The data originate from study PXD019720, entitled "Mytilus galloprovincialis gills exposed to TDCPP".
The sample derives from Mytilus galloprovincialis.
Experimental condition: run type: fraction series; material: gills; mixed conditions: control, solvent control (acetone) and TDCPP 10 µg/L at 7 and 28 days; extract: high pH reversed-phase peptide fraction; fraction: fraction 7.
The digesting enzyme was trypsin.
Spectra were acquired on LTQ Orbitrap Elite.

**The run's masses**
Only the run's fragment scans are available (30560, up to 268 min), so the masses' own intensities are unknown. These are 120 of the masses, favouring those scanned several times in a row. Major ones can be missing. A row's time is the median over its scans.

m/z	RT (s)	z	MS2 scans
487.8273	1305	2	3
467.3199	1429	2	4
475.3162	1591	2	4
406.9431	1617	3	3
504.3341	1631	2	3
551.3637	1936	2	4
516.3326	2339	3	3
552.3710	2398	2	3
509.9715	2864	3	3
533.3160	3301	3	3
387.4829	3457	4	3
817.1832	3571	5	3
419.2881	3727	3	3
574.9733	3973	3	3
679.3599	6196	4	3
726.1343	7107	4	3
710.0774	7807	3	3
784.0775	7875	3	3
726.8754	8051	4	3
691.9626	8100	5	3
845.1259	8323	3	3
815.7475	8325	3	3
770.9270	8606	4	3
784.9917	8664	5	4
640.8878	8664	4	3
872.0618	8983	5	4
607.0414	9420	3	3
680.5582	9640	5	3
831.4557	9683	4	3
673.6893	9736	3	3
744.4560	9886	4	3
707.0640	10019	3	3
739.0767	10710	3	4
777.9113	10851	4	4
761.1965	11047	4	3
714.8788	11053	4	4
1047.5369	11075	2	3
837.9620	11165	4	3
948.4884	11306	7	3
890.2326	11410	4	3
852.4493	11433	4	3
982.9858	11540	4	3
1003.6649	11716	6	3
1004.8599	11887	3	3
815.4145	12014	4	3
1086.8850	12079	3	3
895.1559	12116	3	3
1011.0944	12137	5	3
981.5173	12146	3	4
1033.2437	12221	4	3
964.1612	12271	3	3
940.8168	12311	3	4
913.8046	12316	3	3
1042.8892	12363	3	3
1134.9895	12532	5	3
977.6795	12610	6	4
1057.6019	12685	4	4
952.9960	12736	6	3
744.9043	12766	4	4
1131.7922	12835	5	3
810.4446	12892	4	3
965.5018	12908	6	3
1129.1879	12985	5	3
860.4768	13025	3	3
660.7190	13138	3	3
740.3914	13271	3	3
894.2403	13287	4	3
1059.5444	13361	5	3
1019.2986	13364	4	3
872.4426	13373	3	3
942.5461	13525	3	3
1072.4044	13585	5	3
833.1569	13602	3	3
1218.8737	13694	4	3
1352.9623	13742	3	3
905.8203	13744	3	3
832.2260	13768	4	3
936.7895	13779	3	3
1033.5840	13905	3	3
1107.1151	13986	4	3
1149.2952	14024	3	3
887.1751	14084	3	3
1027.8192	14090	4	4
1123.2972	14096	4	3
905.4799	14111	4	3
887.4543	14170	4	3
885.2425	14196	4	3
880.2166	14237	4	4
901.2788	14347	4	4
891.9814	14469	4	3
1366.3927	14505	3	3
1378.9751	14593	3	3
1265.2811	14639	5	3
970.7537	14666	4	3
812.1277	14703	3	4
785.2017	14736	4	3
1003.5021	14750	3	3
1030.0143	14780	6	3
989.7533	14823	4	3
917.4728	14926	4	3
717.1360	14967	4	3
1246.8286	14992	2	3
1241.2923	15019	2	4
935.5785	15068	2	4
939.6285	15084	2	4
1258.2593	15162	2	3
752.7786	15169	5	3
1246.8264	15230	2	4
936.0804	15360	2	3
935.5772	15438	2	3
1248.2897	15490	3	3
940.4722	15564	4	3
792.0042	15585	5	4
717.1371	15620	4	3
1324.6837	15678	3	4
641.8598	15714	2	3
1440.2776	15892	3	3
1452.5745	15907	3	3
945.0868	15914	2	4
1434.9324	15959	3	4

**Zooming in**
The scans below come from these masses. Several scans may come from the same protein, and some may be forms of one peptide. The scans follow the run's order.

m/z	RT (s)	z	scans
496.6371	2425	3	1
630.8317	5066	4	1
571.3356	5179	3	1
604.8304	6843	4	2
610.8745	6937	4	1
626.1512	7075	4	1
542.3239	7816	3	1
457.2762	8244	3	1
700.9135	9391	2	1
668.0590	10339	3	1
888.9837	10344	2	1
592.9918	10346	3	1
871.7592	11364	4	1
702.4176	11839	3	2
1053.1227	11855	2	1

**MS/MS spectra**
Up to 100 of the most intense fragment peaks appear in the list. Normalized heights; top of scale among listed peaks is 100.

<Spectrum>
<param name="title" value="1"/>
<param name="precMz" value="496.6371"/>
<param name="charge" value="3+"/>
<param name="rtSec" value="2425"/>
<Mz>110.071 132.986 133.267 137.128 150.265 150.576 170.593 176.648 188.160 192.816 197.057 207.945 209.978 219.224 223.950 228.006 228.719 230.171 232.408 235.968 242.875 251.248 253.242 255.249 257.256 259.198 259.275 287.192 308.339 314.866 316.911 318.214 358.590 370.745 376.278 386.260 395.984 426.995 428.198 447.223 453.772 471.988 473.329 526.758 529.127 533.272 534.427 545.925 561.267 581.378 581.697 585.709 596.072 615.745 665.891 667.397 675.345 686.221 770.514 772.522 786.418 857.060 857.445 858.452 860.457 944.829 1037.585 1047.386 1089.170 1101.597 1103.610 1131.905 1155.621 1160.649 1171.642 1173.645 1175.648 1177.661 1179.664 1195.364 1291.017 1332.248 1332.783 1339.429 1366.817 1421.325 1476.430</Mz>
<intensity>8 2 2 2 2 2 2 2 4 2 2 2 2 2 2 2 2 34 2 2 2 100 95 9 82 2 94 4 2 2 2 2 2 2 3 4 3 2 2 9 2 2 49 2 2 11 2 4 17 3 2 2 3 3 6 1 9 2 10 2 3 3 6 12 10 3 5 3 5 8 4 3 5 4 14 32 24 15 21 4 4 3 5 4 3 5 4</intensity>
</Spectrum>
Assignment: (+229.16)-GC(+57.02)NPK(+229.16)PK(+229.16), highly likely, 90%
From: EF-hand domain-containing protein (MGAL_10B019605, A0A8B6G4C5)
Interpreted peaks:
473.329: y2
230.171: tag ion
561.267: b3
533.272: a3
447.223: b2
287.192: b1
376.278: y1
259.198: a1

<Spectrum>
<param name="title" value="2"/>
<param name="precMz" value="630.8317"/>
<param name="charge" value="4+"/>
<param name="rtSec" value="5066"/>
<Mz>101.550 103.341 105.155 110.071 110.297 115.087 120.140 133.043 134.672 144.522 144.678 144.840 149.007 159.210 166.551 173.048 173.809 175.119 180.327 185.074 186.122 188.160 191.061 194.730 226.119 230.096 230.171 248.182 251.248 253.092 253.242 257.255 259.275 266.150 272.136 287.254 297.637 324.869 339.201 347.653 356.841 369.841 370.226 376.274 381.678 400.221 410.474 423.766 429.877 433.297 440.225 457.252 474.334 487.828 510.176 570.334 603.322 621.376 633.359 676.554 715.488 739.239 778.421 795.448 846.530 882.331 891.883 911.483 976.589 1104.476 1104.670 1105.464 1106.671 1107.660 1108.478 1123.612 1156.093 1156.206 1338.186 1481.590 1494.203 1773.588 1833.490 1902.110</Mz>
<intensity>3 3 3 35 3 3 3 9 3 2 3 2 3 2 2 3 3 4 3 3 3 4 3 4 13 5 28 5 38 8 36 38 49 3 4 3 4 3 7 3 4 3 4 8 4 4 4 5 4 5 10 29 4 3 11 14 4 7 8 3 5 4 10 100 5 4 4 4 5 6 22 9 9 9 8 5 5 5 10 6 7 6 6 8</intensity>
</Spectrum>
Assignment: (+229.16)-K(+229.16)QMPLC(+57.02)PC(+57.02)HDPQLPANR, highly likely, 90%
From: Uncharacterized protein (MGAL_10B032242, A0A8B6H2V7)
Interpreted peaks:
795.448: y7
110.071: immonium H
457.252: y4
230.171: tag ion
570.334: y5
510.176: int. PC(+57.02)HD
440.225: y4-NH3
778.421: y7-NH3
133.043: immonium C(cam)
339.201: int. PQL
846.530: b3
715.488: b2
423.766: b3++
175.119: y1
272.136: y2-NH3

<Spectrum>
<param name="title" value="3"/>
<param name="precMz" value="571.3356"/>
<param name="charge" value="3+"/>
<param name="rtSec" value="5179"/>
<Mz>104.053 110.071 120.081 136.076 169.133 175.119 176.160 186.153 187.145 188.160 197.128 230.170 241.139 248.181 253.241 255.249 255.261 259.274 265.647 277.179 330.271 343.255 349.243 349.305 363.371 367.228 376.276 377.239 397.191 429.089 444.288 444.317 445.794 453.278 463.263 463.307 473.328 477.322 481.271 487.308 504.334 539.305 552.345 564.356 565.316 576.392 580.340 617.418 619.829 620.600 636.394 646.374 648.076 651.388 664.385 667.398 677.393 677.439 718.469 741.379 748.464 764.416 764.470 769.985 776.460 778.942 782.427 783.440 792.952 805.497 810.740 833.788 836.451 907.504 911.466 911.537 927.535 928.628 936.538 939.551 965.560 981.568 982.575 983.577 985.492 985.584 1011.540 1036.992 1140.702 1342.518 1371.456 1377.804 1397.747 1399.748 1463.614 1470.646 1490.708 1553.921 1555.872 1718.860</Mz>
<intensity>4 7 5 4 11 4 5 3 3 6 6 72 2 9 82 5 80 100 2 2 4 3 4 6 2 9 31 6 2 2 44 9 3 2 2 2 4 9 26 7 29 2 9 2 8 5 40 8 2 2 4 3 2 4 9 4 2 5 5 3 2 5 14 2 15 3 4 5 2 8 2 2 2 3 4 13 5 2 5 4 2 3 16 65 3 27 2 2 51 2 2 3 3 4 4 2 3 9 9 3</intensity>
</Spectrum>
Assignment: (+229.16)-HNVPVMSTIQK(+229.16), almost certain, 99%
From: Uncharacterized protein (MGAL_10B032242, A0A8B6H2V7)
Interpreted peaks:
230.170: tag ion
580.340: b3
376.276: y1
504.334: y2
481.271: b2
776.460: b5
552.345: a3
664.385: y10-H2O++
367.228: b1
805.497: y5
617.418: y3
487.308: y2-NH3
110.071: immonium H
718.469: y4
936.538: y6
104.053: immonium M
907.504: b6
241.139: b2++
453.278: a2
463.263: b2-H2O
748.464: a5
677.393: b4

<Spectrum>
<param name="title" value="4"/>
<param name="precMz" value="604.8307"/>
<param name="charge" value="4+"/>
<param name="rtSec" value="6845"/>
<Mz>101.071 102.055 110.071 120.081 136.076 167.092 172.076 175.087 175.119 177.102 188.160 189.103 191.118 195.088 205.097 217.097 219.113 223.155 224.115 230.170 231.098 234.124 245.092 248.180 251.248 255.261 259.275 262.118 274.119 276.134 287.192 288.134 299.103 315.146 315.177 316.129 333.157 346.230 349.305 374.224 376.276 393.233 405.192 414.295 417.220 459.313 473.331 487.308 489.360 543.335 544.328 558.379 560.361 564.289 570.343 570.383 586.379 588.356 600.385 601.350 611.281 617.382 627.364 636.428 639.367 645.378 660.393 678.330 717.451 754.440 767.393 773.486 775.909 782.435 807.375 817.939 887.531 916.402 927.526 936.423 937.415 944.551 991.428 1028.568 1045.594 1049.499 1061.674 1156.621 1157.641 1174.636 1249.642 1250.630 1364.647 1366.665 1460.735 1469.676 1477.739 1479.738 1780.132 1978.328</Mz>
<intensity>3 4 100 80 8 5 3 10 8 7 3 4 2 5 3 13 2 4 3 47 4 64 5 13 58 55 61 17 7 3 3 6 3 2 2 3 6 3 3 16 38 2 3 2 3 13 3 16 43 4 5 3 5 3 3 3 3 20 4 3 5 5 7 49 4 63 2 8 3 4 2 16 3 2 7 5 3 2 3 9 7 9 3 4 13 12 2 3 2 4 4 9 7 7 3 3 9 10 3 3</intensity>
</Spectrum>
Assignment: (+229.16)-GSITGHLDK(+229.16)LEENFNQR, almost certain, 99%
From: TRIM56 (MGAL_10B060186, A0A8B6C408)
Interpreted peaks:
110.071: immonium H
120.081: immonium F
645.378: b5
230.170: tag ion
588.356: b4
374.224: b2
487.308: b3
459.313: a3
1049.499: y8
936.423: y7
678.330: y5
175.119: y1
627.364: b5-H2O
807.375: y6
617.382: a5
817.939: y11++
560.361: a4
102.055: immonium E
754.440: a6
586.379: int. LDK(+229.16)
417.220: y3
287.192: b1
101.071: immonium Q
346.230: a2
564.289: y4
570.343: b4-H2O
782.435: b6

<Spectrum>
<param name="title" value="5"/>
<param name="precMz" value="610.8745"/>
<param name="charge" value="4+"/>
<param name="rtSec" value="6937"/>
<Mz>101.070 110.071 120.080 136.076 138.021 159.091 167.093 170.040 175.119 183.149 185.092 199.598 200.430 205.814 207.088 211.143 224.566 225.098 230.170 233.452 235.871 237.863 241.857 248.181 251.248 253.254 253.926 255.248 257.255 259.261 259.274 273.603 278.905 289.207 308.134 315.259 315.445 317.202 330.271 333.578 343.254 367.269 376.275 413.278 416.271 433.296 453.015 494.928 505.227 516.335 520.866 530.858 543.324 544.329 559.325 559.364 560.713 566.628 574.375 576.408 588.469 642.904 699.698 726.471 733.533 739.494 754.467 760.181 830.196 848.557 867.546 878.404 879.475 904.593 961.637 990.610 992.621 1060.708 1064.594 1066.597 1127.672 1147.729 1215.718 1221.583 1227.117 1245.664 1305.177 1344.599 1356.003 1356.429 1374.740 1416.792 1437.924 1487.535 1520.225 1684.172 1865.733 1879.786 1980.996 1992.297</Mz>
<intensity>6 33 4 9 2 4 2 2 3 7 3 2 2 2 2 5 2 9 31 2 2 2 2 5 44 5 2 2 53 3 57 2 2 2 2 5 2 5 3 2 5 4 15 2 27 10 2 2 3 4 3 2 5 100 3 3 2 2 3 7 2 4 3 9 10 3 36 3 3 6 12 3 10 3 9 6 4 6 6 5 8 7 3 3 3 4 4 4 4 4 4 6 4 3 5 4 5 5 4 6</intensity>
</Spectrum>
Assignment: (+229.16)-SVQPLLTTSHSVLDK(+229.16)K(+229.16), almost certain, 99%
From: E3 ubiquitin-protein ligase UBR4 (MGAL_10B066582, A0A8B6FRL6)
Interpreted peaks:
544.329: b3
754.467: b5
110.071: immonium H
230.170: tag ion
416.271: b2
376.275: y1
867.546: b6
733.533: y2
961.637: y4
726.471: a5
1147.729: y6
848.557: y3
101.070: immonium Q
1060.708: y5
317.202: b1
516.335: a3
367.269: y2++
642.904: y7++
574.375: y6++
530.858: y5++
289.207: a1

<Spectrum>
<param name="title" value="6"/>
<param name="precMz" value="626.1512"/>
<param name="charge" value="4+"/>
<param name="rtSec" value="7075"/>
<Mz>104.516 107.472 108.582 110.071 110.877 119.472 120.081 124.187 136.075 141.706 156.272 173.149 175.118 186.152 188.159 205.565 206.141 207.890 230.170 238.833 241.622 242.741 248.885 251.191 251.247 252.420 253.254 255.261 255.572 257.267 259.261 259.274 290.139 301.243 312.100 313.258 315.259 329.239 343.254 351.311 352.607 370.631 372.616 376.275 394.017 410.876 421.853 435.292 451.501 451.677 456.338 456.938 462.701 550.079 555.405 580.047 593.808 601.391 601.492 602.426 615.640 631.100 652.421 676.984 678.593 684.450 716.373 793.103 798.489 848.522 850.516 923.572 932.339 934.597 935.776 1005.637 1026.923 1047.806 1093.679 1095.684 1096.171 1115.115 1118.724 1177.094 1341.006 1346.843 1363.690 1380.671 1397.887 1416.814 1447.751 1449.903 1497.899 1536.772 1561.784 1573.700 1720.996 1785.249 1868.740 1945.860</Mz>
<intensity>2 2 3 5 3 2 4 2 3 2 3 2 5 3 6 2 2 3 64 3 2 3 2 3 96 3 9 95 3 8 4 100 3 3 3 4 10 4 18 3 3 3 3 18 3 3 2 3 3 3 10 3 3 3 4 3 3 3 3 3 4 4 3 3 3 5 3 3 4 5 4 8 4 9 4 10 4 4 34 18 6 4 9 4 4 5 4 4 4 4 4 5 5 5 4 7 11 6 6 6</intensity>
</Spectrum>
Assignment: (+229.16)-ILVENK(+229.16)DILASNK(+229.16)K(+229.16), highly likely, 90%
From: Kinesin-like protein (MGAL_10B032452, A0A8B6EJE5)
Interpreted peaks:
230.170: tag ion
376.275: y1
343.254: b1
315.259: a1
1005.637: y5
456.338: b2
934.597: y4
1118.724: y6
684.450: b4
1346.843: y8
798.489: b5
555.405: b3

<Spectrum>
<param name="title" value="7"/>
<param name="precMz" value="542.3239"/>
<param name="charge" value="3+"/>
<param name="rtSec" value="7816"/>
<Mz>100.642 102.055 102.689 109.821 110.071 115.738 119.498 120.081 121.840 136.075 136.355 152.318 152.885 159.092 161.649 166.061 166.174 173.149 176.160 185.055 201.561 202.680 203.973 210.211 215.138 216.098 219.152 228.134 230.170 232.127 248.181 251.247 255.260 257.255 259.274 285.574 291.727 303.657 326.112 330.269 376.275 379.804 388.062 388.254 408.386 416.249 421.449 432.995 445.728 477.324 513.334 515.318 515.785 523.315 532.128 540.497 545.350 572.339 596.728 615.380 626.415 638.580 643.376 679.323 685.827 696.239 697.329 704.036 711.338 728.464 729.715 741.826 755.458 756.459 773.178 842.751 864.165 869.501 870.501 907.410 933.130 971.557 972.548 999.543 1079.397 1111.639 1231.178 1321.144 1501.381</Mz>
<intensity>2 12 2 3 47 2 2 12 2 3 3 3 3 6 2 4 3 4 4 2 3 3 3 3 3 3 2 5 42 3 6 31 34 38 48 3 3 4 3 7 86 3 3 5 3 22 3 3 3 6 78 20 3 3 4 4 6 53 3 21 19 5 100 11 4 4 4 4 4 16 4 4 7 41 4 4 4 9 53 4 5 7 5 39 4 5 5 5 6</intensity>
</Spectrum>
Assignment: (+229.16)-WVGALNELHK(+229.16), almost certain, 99%
From: non-specific serine/threonine protein kinase (MGAL_10B050587, A0A8B6BV93)
Interpreted peaks:
643.376: b4
376.275: y1
513.334: y2
572.339: b3
870.501: b6
110.071: immonium H
230.170: tag ion
756.459: b5
999.543: b7
416.249: b1
615.380: a4
515.318: b2
626.415: y3
728.464: a5
102.055: immonium E
869.501: y5
755.458: y4
159.092: immonium W
228.134: int. LN
388.254: a1

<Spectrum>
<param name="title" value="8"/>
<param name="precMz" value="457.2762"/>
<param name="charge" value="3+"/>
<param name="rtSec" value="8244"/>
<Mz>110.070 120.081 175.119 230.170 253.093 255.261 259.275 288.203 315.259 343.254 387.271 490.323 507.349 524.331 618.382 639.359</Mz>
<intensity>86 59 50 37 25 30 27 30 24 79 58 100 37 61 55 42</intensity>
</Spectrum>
Assignment: (+229.16)-LFQLDHVLR, almost certain, 99%
From: Macro domain-containing protein (MGAL_10B046883, A0A8B6GR91)
Interpreted peaks:
490.323: b2
110.070: immonium H
343.254: b1
524.331: y4
120.081: immonium F
387.271: y3
618.382: b3
175.119: y1
639.359: y5
230.170: tag ion
288.203: y2
253.093: int. DH
315.259: a1

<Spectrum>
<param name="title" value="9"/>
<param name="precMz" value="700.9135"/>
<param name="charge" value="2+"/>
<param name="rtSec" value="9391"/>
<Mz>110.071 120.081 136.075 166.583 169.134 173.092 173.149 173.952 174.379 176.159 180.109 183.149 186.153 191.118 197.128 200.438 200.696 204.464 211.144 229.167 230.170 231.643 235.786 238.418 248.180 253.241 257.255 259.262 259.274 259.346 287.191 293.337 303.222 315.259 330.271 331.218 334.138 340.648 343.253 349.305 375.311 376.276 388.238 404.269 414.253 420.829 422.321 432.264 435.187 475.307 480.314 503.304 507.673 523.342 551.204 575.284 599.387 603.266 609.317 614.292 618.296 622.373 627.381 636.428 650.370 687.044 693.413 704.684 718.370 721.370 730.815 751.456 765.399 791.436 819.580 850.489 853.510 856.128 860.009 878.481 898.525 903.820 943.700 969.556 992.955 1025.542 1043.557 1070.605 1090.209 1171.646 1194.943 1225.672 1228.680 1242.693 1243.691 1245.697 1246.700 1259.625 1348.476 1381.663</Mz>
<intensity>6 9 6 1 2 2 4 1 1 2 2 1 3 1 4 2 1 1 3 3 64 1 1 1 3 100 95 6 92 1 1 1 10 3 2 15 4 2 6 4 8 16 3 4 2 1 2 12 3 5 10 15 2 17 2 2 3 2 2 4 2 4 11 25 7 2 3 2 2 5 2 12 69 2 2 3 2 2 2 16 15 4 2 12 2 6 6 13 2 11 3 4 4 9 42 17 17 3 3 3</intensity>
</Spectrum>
Assignment: (+229.16)-TTAFDIFK(+229.16), almost certain, 99%
From: Kinesin-like protein (MGAL_10B032452, A0A8B6EJE5)
Interpreted peaks:
765.399: b5
230.170: tag ion
636.428: y3
523.342: y2
376.276: y1
878.481: b6
331.218: b1
898.525: y5
503.304: b3
1070.605: y7
969.556: y6
751.456: y4
432.264: b2
303.222: a1
120.081: immonium F
650.370: b4
1025.542: b7
475.307: a3
404.269: a2
334.138: int. AFD
622.373: a4
850.489: a6
435.187: int. TAFD
414.253: b2-H2O

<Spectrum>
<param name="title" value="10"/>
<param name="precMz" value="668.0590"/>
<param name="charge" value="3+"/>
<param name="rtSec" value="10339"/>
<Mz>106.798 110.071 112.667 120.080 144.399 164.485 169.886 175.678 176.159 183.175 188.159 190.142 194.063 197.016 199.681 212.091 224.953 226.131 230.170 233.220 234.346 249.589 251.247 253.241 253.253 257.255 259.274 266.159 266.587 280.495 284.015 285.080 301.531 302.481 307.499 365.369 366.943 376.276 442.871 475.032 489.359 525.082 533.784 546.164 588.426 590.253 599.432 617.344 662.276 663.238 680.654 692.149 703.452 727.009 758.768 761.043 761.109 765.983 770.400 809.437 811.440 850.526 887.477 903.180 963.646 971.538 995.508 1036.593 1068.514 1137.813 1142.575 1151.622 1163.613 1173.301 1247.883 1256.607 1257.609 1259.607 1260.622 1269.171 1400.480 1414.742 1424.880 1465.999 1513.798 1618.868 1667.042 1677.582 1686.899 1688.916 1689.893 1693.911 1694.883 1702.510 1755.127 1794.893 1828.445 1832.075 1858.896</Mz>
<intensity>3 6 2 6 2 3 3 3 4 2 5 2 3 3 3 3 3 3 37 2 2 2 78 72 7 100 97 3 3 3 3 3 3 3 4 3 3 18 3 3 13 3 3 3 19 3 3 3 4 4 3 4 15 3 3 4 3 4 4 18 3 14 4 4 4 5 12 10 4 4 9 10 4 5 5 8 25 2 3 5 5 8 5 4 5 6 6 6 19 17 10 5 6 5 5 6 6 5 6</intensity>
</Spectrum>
Assignment: (+229.16)-TYK(+229.16)DWFDVLK(+229.16), highly likely, 90%
From: UBC core domain-containing protein (MGAL_10B037495, A0A8B6EK71)
Interpreted peaks:
230.170: tag ion
588.426: y3
376.276: y1
703.452: y4
850.526: y5
489.359: y2
1036.593: y6
1151.622: y7
1414.742: b7
120.080: immonium F
1513.798: b8

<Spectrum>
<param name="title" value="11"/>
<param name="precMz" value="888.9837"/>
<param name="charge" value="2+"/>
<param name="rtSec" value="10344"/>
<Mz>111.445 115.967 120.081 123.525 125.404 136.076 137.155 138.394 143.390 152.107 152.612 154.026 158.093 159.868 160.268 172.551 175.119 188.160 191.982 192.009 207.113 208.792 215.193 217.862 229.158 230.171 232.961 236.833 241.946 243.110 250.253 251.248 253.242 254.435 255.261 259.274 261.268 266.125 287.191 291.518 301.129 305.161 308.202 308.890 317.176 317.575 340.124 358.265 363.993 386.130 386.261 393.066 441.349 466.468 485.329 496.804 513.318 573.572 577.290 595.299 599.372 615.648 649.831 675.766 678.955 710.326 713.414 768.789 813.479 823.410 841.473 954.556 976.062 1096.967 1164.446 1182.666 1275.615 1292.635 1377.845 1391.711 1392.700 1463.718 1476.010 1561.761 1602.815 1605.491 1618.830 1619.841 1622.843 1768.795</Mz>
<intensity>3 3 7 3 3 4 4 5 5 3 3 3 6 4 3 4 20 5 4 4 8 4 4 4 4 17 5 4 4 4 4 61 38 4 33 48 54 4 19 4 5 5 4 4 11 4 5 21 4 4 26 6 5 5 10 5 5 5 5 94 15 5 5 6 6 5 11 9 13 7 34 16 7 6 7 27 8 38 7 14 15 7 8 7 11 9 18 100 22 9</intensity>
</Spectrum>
Assignment: (+229.16)-GVVNNQILDWSFR, almost certain, 99%
From: Kinesin-like protein (MGAL_10B032452, A0A8B6EJE5)
Interpreted peaks:
595.299: y4
1292.635: y10
841.473: b6
1182.666: b9
386.261: b2
358.265: a2
175.119: y1
287.191: b1
230.171: tag ion
954.556: b7
599.372: b4
1391.711: y11
813.479: a6
713.414: b5
485.329: b3
1275.615: y10-NH3
823.410: y6
120.081: immonium F
158.093: y1-NH3
710.326: y5
305.161: y2-NH3
577.290: y4-H2O

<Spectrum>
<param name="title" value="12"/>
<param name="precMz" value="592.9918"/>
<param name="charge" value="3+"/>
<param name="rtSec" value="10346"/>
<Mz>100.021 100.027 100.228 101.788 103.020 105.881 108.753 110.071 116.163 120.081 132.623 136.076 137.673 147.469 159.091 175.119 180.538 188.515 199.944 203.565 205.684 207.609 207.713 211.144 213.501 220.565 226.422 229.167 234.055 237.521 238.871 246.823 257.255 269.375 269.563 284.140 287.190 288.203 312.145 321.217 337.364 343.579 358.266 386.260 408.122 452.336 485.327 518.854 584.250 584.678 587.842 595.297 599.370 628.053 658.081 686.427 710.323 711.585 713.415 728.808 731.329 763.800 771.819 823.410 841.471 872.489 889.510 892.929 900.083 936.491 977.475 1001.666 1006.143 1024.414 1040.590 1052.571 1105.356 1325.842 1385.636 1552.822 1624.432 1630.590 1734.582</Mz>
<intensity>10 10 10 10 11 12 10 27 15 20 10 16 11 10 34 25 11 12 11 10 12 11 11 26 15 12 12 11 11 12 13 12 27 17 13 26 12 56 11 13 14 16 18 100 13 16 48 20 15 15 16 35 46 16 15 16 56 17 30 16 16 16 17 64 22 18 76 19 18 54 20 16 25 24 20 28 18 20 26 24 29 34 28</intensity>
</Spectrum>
Same neutral mass as scan 11, in a different charge state and at about the same time. Recurring here: scan 11's b3, b4, b5, b6, y1, y4, y5 and y6.
Assignment: (+229.16)-GVVNNQILDWSFR, almost certain, 99%
From: Kinesin-like protein (MGAL_10B032452, A0A8B6EJE5)
Interpreted peaks:
386.260: b2
823.410: y6
710.323: y5
936.491: y7
485.327: b3
599.370: b4
595.297: y4
159.091: immonium W
713.415: b5
175.119: y1
841.471: b6
120.081: immonium F
358.266: a2
287.190: b1

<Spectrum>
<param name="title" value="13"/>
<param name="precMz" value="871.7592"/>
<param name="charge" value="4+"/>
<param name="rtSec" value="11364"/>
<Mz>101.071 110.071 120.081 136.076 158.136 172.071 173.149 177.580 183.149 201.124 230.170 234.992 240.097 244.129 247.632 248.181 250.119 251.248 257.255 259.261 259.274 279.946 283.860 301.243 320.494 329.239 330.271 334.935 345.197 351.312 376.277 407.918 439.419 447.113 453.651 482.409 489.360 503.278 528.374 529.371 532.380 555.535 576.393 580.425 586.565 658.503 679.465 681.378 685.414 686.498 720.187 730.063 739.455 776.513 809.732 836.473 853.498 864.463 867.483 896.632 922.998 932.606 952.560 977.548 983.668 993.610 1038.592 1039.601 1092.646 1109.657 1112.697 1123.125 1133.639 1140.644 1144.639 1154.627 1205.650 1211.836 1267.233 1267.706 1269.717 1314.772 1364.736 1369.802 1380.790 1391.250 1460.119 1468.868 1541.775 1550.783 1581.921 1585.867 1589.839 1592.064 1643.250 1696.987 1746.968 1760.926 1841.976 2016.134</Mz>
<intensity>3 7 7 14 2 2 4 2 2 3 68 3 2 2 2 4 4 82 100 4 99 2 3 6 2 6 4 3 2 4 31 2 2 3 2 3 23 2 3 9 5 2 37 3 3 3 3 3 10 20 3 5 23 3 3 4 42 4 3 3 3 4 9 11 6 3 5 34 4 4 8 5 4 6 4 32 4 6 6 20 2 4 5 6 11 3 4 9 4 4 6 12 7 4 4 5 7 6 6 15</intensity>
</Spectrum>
Assignment: (+229.16)-VK(+229.16)PLSEQEVYDK(+229.16)LLDSVNYSLK(+229.16), almost certain, 99%
From: UBC core domain-containing protein (MGAL_10B037495, A0A8B6EK71)
Interpreted peaks:
230.170: tag ion
853.498: y5
576.393: y3
1039.601: y7
1154.627: y8
376.277: y1
739.455: y4
489.360: y2
1267.706: y9
686.498: b2
2016.134: y13
136.076: immonium Y
1380.790: y10
685.414: b8++
952.560: y6
1468.868: b9
1112.697: b6
1746.968: b11
301.243: a1
983.668: b5
329.239: b1
1369.802: b8
836.473: y5-NH3
896.632: b4
1391.250: y20-NH3++
658.503: a2
101.071: immonium Q

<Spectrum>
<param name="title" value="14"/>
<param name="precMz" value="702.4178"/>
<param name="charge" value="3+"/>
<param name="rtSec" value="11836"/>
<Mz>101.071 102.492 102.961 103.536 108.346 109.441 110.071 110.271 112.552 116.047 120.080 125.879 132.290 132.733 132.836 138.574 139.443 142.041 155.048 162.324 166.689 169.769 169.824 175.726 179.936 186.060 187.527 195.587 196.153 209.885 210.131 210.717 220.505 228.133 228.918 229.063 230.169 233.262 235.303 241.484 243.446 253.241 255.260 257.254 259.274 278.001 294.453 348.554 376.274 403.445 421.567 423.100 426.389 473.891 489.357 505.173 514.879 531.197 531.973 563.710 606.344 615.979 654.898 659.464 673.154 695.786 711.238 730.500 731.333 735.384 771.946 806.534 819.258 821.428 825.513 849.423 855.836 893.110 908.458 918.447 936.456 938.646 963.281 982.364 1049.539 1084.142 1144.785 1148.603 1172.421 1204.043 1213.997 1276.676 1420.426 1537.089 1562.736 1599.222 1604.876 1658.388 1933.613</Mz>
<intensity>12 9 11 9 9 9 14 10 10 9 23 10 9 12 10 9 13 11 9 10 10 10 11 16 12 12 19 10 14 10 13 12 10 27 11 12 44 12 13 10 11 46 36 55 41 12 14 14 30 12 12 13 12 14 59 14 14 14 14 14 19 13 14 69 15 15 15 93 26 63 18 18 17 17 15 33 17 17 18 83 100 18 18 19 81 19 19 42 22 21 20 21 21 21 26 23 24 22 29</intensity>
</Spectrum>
Assignment: (+229.16)-QTFENSLVQVAGILK(+229.16), almost certain, 99%
From: UBC core domain-containing protein (MGAL_10B037495, A0A8B6EK71)
Interpreted peaks:
936.456: b6
730.500: y5
918.447: b6-H2O
1049.539: b7
659.464: y4
735.384: b4
489.357: y2
230.169: tag ion
1148.603: b8
849.423: b5
376.274: y1
228.133: int. VAG
120.080: immonium F
1276.676: b9
606.344: b3
908.458: a6
821.428: a5
101.071: immonium Q

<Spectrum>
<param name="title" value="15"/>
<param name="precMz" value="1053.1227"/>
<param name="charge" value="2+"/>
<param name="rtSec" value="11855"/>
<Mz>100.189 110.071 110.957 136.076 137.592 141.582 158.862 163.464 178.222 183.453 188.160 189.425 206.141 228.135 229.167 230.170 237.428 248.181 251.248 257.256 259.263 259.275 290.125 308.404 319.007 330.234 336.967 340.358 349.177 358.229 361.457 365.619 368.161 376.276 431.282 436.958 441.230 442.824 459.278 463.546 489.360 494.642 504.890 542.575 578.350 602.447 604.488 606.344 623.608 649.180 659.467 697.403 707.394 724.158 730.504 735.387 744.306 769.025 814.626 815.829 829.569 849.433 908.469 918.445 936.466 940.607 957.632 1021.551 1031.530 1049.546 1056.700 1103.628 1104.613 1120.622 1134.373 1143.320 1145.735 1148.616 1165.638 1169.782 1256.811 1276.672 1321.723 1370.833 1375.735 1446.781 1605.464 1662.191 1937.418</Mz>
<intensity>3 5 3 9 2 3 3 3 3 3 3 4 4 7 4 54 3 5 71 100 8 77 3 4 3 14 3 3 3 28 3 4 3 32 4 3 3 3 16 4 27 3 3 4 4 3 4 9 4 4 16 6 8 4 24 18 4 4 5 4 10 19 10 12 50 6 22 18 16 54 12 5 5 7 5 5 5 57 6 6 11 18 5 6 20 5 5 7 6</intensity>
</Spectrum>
The same neutral mass as scan 14, in a different charge state and at about the same time. The peaks in common include scan 14's b6, b7, b8, b9, y1, y2, y4 and y5.
Assignment: (+229.16)-QTFENSLVQVAGILK(+229.16), almost certain, 99%
From: UBC core domain-containing protein (MGAL_10B037495, A0A8B6EK71)
Interpreted peaks:
1148.616: b8
230.170: tag ion
1049.546: b7
936.466: b6
376.276: y1
358.229: b1
489.360: y2
730.504: y5
957.632: y7
1375.735: b10
849.433: b5
1276.672: b9
735.387: b4
1021.551: a7
459.278: b2
1031.530: b7-H2O
659.467: y4
330.234: a1
918.445: b6-H2O
1056.700: y8
1256.811: y10
829.569: y6
908.469: a6
606.344: b3
707.394: a4
1120.622: a8
228.135: int. VQ
940.607: y7-NH3
1169.782: y9
1446.781: b11
431.282: a2
578.350: a3
602.447: y3

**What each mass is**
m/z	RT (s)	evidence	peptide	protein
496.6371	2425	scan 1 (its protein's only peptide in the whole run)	(+229.16)-GC(+57.02)NPK(+229.16)PK(+229.16)	EF-hand domain-containing protein (A0A8B6G4C5) (rests on one peptide)
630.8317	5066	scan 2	(+229.16)-K(+229.16)QMPLC(+57.02)PC(+57.02)HDPQLPANR	Uncharacterized protein (A0A8B6H2V7)
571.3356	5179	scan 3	(+229.16)-HNVPVMSTIQK(+229.16)	Uncharacterized protein (A0A8B6H2V7)
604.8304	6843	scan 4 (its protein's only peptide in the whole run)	(+229.16)-GSITGHLDK(+229.16)LEENFNQR	TRIM56 (A0A8B6C408) (rests on one peptide)
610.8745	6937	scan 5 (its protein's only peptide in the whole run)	(+229.16)-SVQPLLTTSHSVLDK(+229.16)K(+229.16)	E3 ubiquitin-protein ligase UBR4 (A0A8B6FRL6) (rests on one peptide)
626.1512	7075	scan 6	(+229.16)-ILVENK(+229.16)DILASNK(+229.16)K(+229.16)	Kinesin-like protein (A0A8B6EJE5)
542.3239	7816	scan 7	(+229.16)-WVGALNELHK(+229.16)	non-specific serine/threonine protein kinase (A0A8B6BV93)
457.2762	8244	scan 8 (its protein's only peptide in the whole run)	(+229.16)-LFQLDHVLR	Macro domain-containing protein (A0A8B6GR91) (rests on one peptide)
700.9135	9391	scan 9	(+229.16)-TTAFDIFK(+229.16)	Kinesin-like protein (A0A8B6EJE5)
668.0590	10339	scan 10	(+229.16)-TYK(+229.16)DWFDVLK(+229.16)	UBC core domain-containing protein (A0A8B6EK71)
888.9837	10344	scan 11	(+229.16)-GVVNNQILDWSFR	Kinesin-like protein (A0A8B6EJE5)
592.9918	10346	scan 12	(+229.16)-GVVNNQILDWSFR	Kinesin-like protein (A0A8B6EJE5)
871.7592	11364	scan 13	(+229.16)-VK(+229.16)PLSEQEVYDK(+229.16)LLDSVNYSLK(+229.16)	UBC core domain-containing protein (A0A8B6EK71)
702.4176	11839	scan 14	(+229.16)-QTFENSLVQVAGILK(+229.16)	UBC core domain-containing protein (A0A8B6EK71)
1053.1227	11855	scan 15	(+229.16)-QTFENSLVQVAGILK(+229.16)	UBC core domain-containing protein (A0A8B6EK71)

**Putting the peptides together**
- Scans 2 and 3: 2 peptides of Uncharacterized protein (MGAL_10B032242, A0A8B6H2V7). These scans cover residues 410-426 and 433-443 of its 455 residues.
- Scans 6, 9, 11 and 12: 3 peptides of Kinesin-like protein (MGAL_10B032452, A0A8B6EJE5). These scans cover residues 62-74, 612-619 and 629-642 of its 849 residues.
- Scans 10, 13, 14 and 15: 3 peptides of UBC core domain-containing protein (MGAL_10B037495, A0A8B6EK71). These scans cover residues 288-302 and 505-536 of its 703 residues.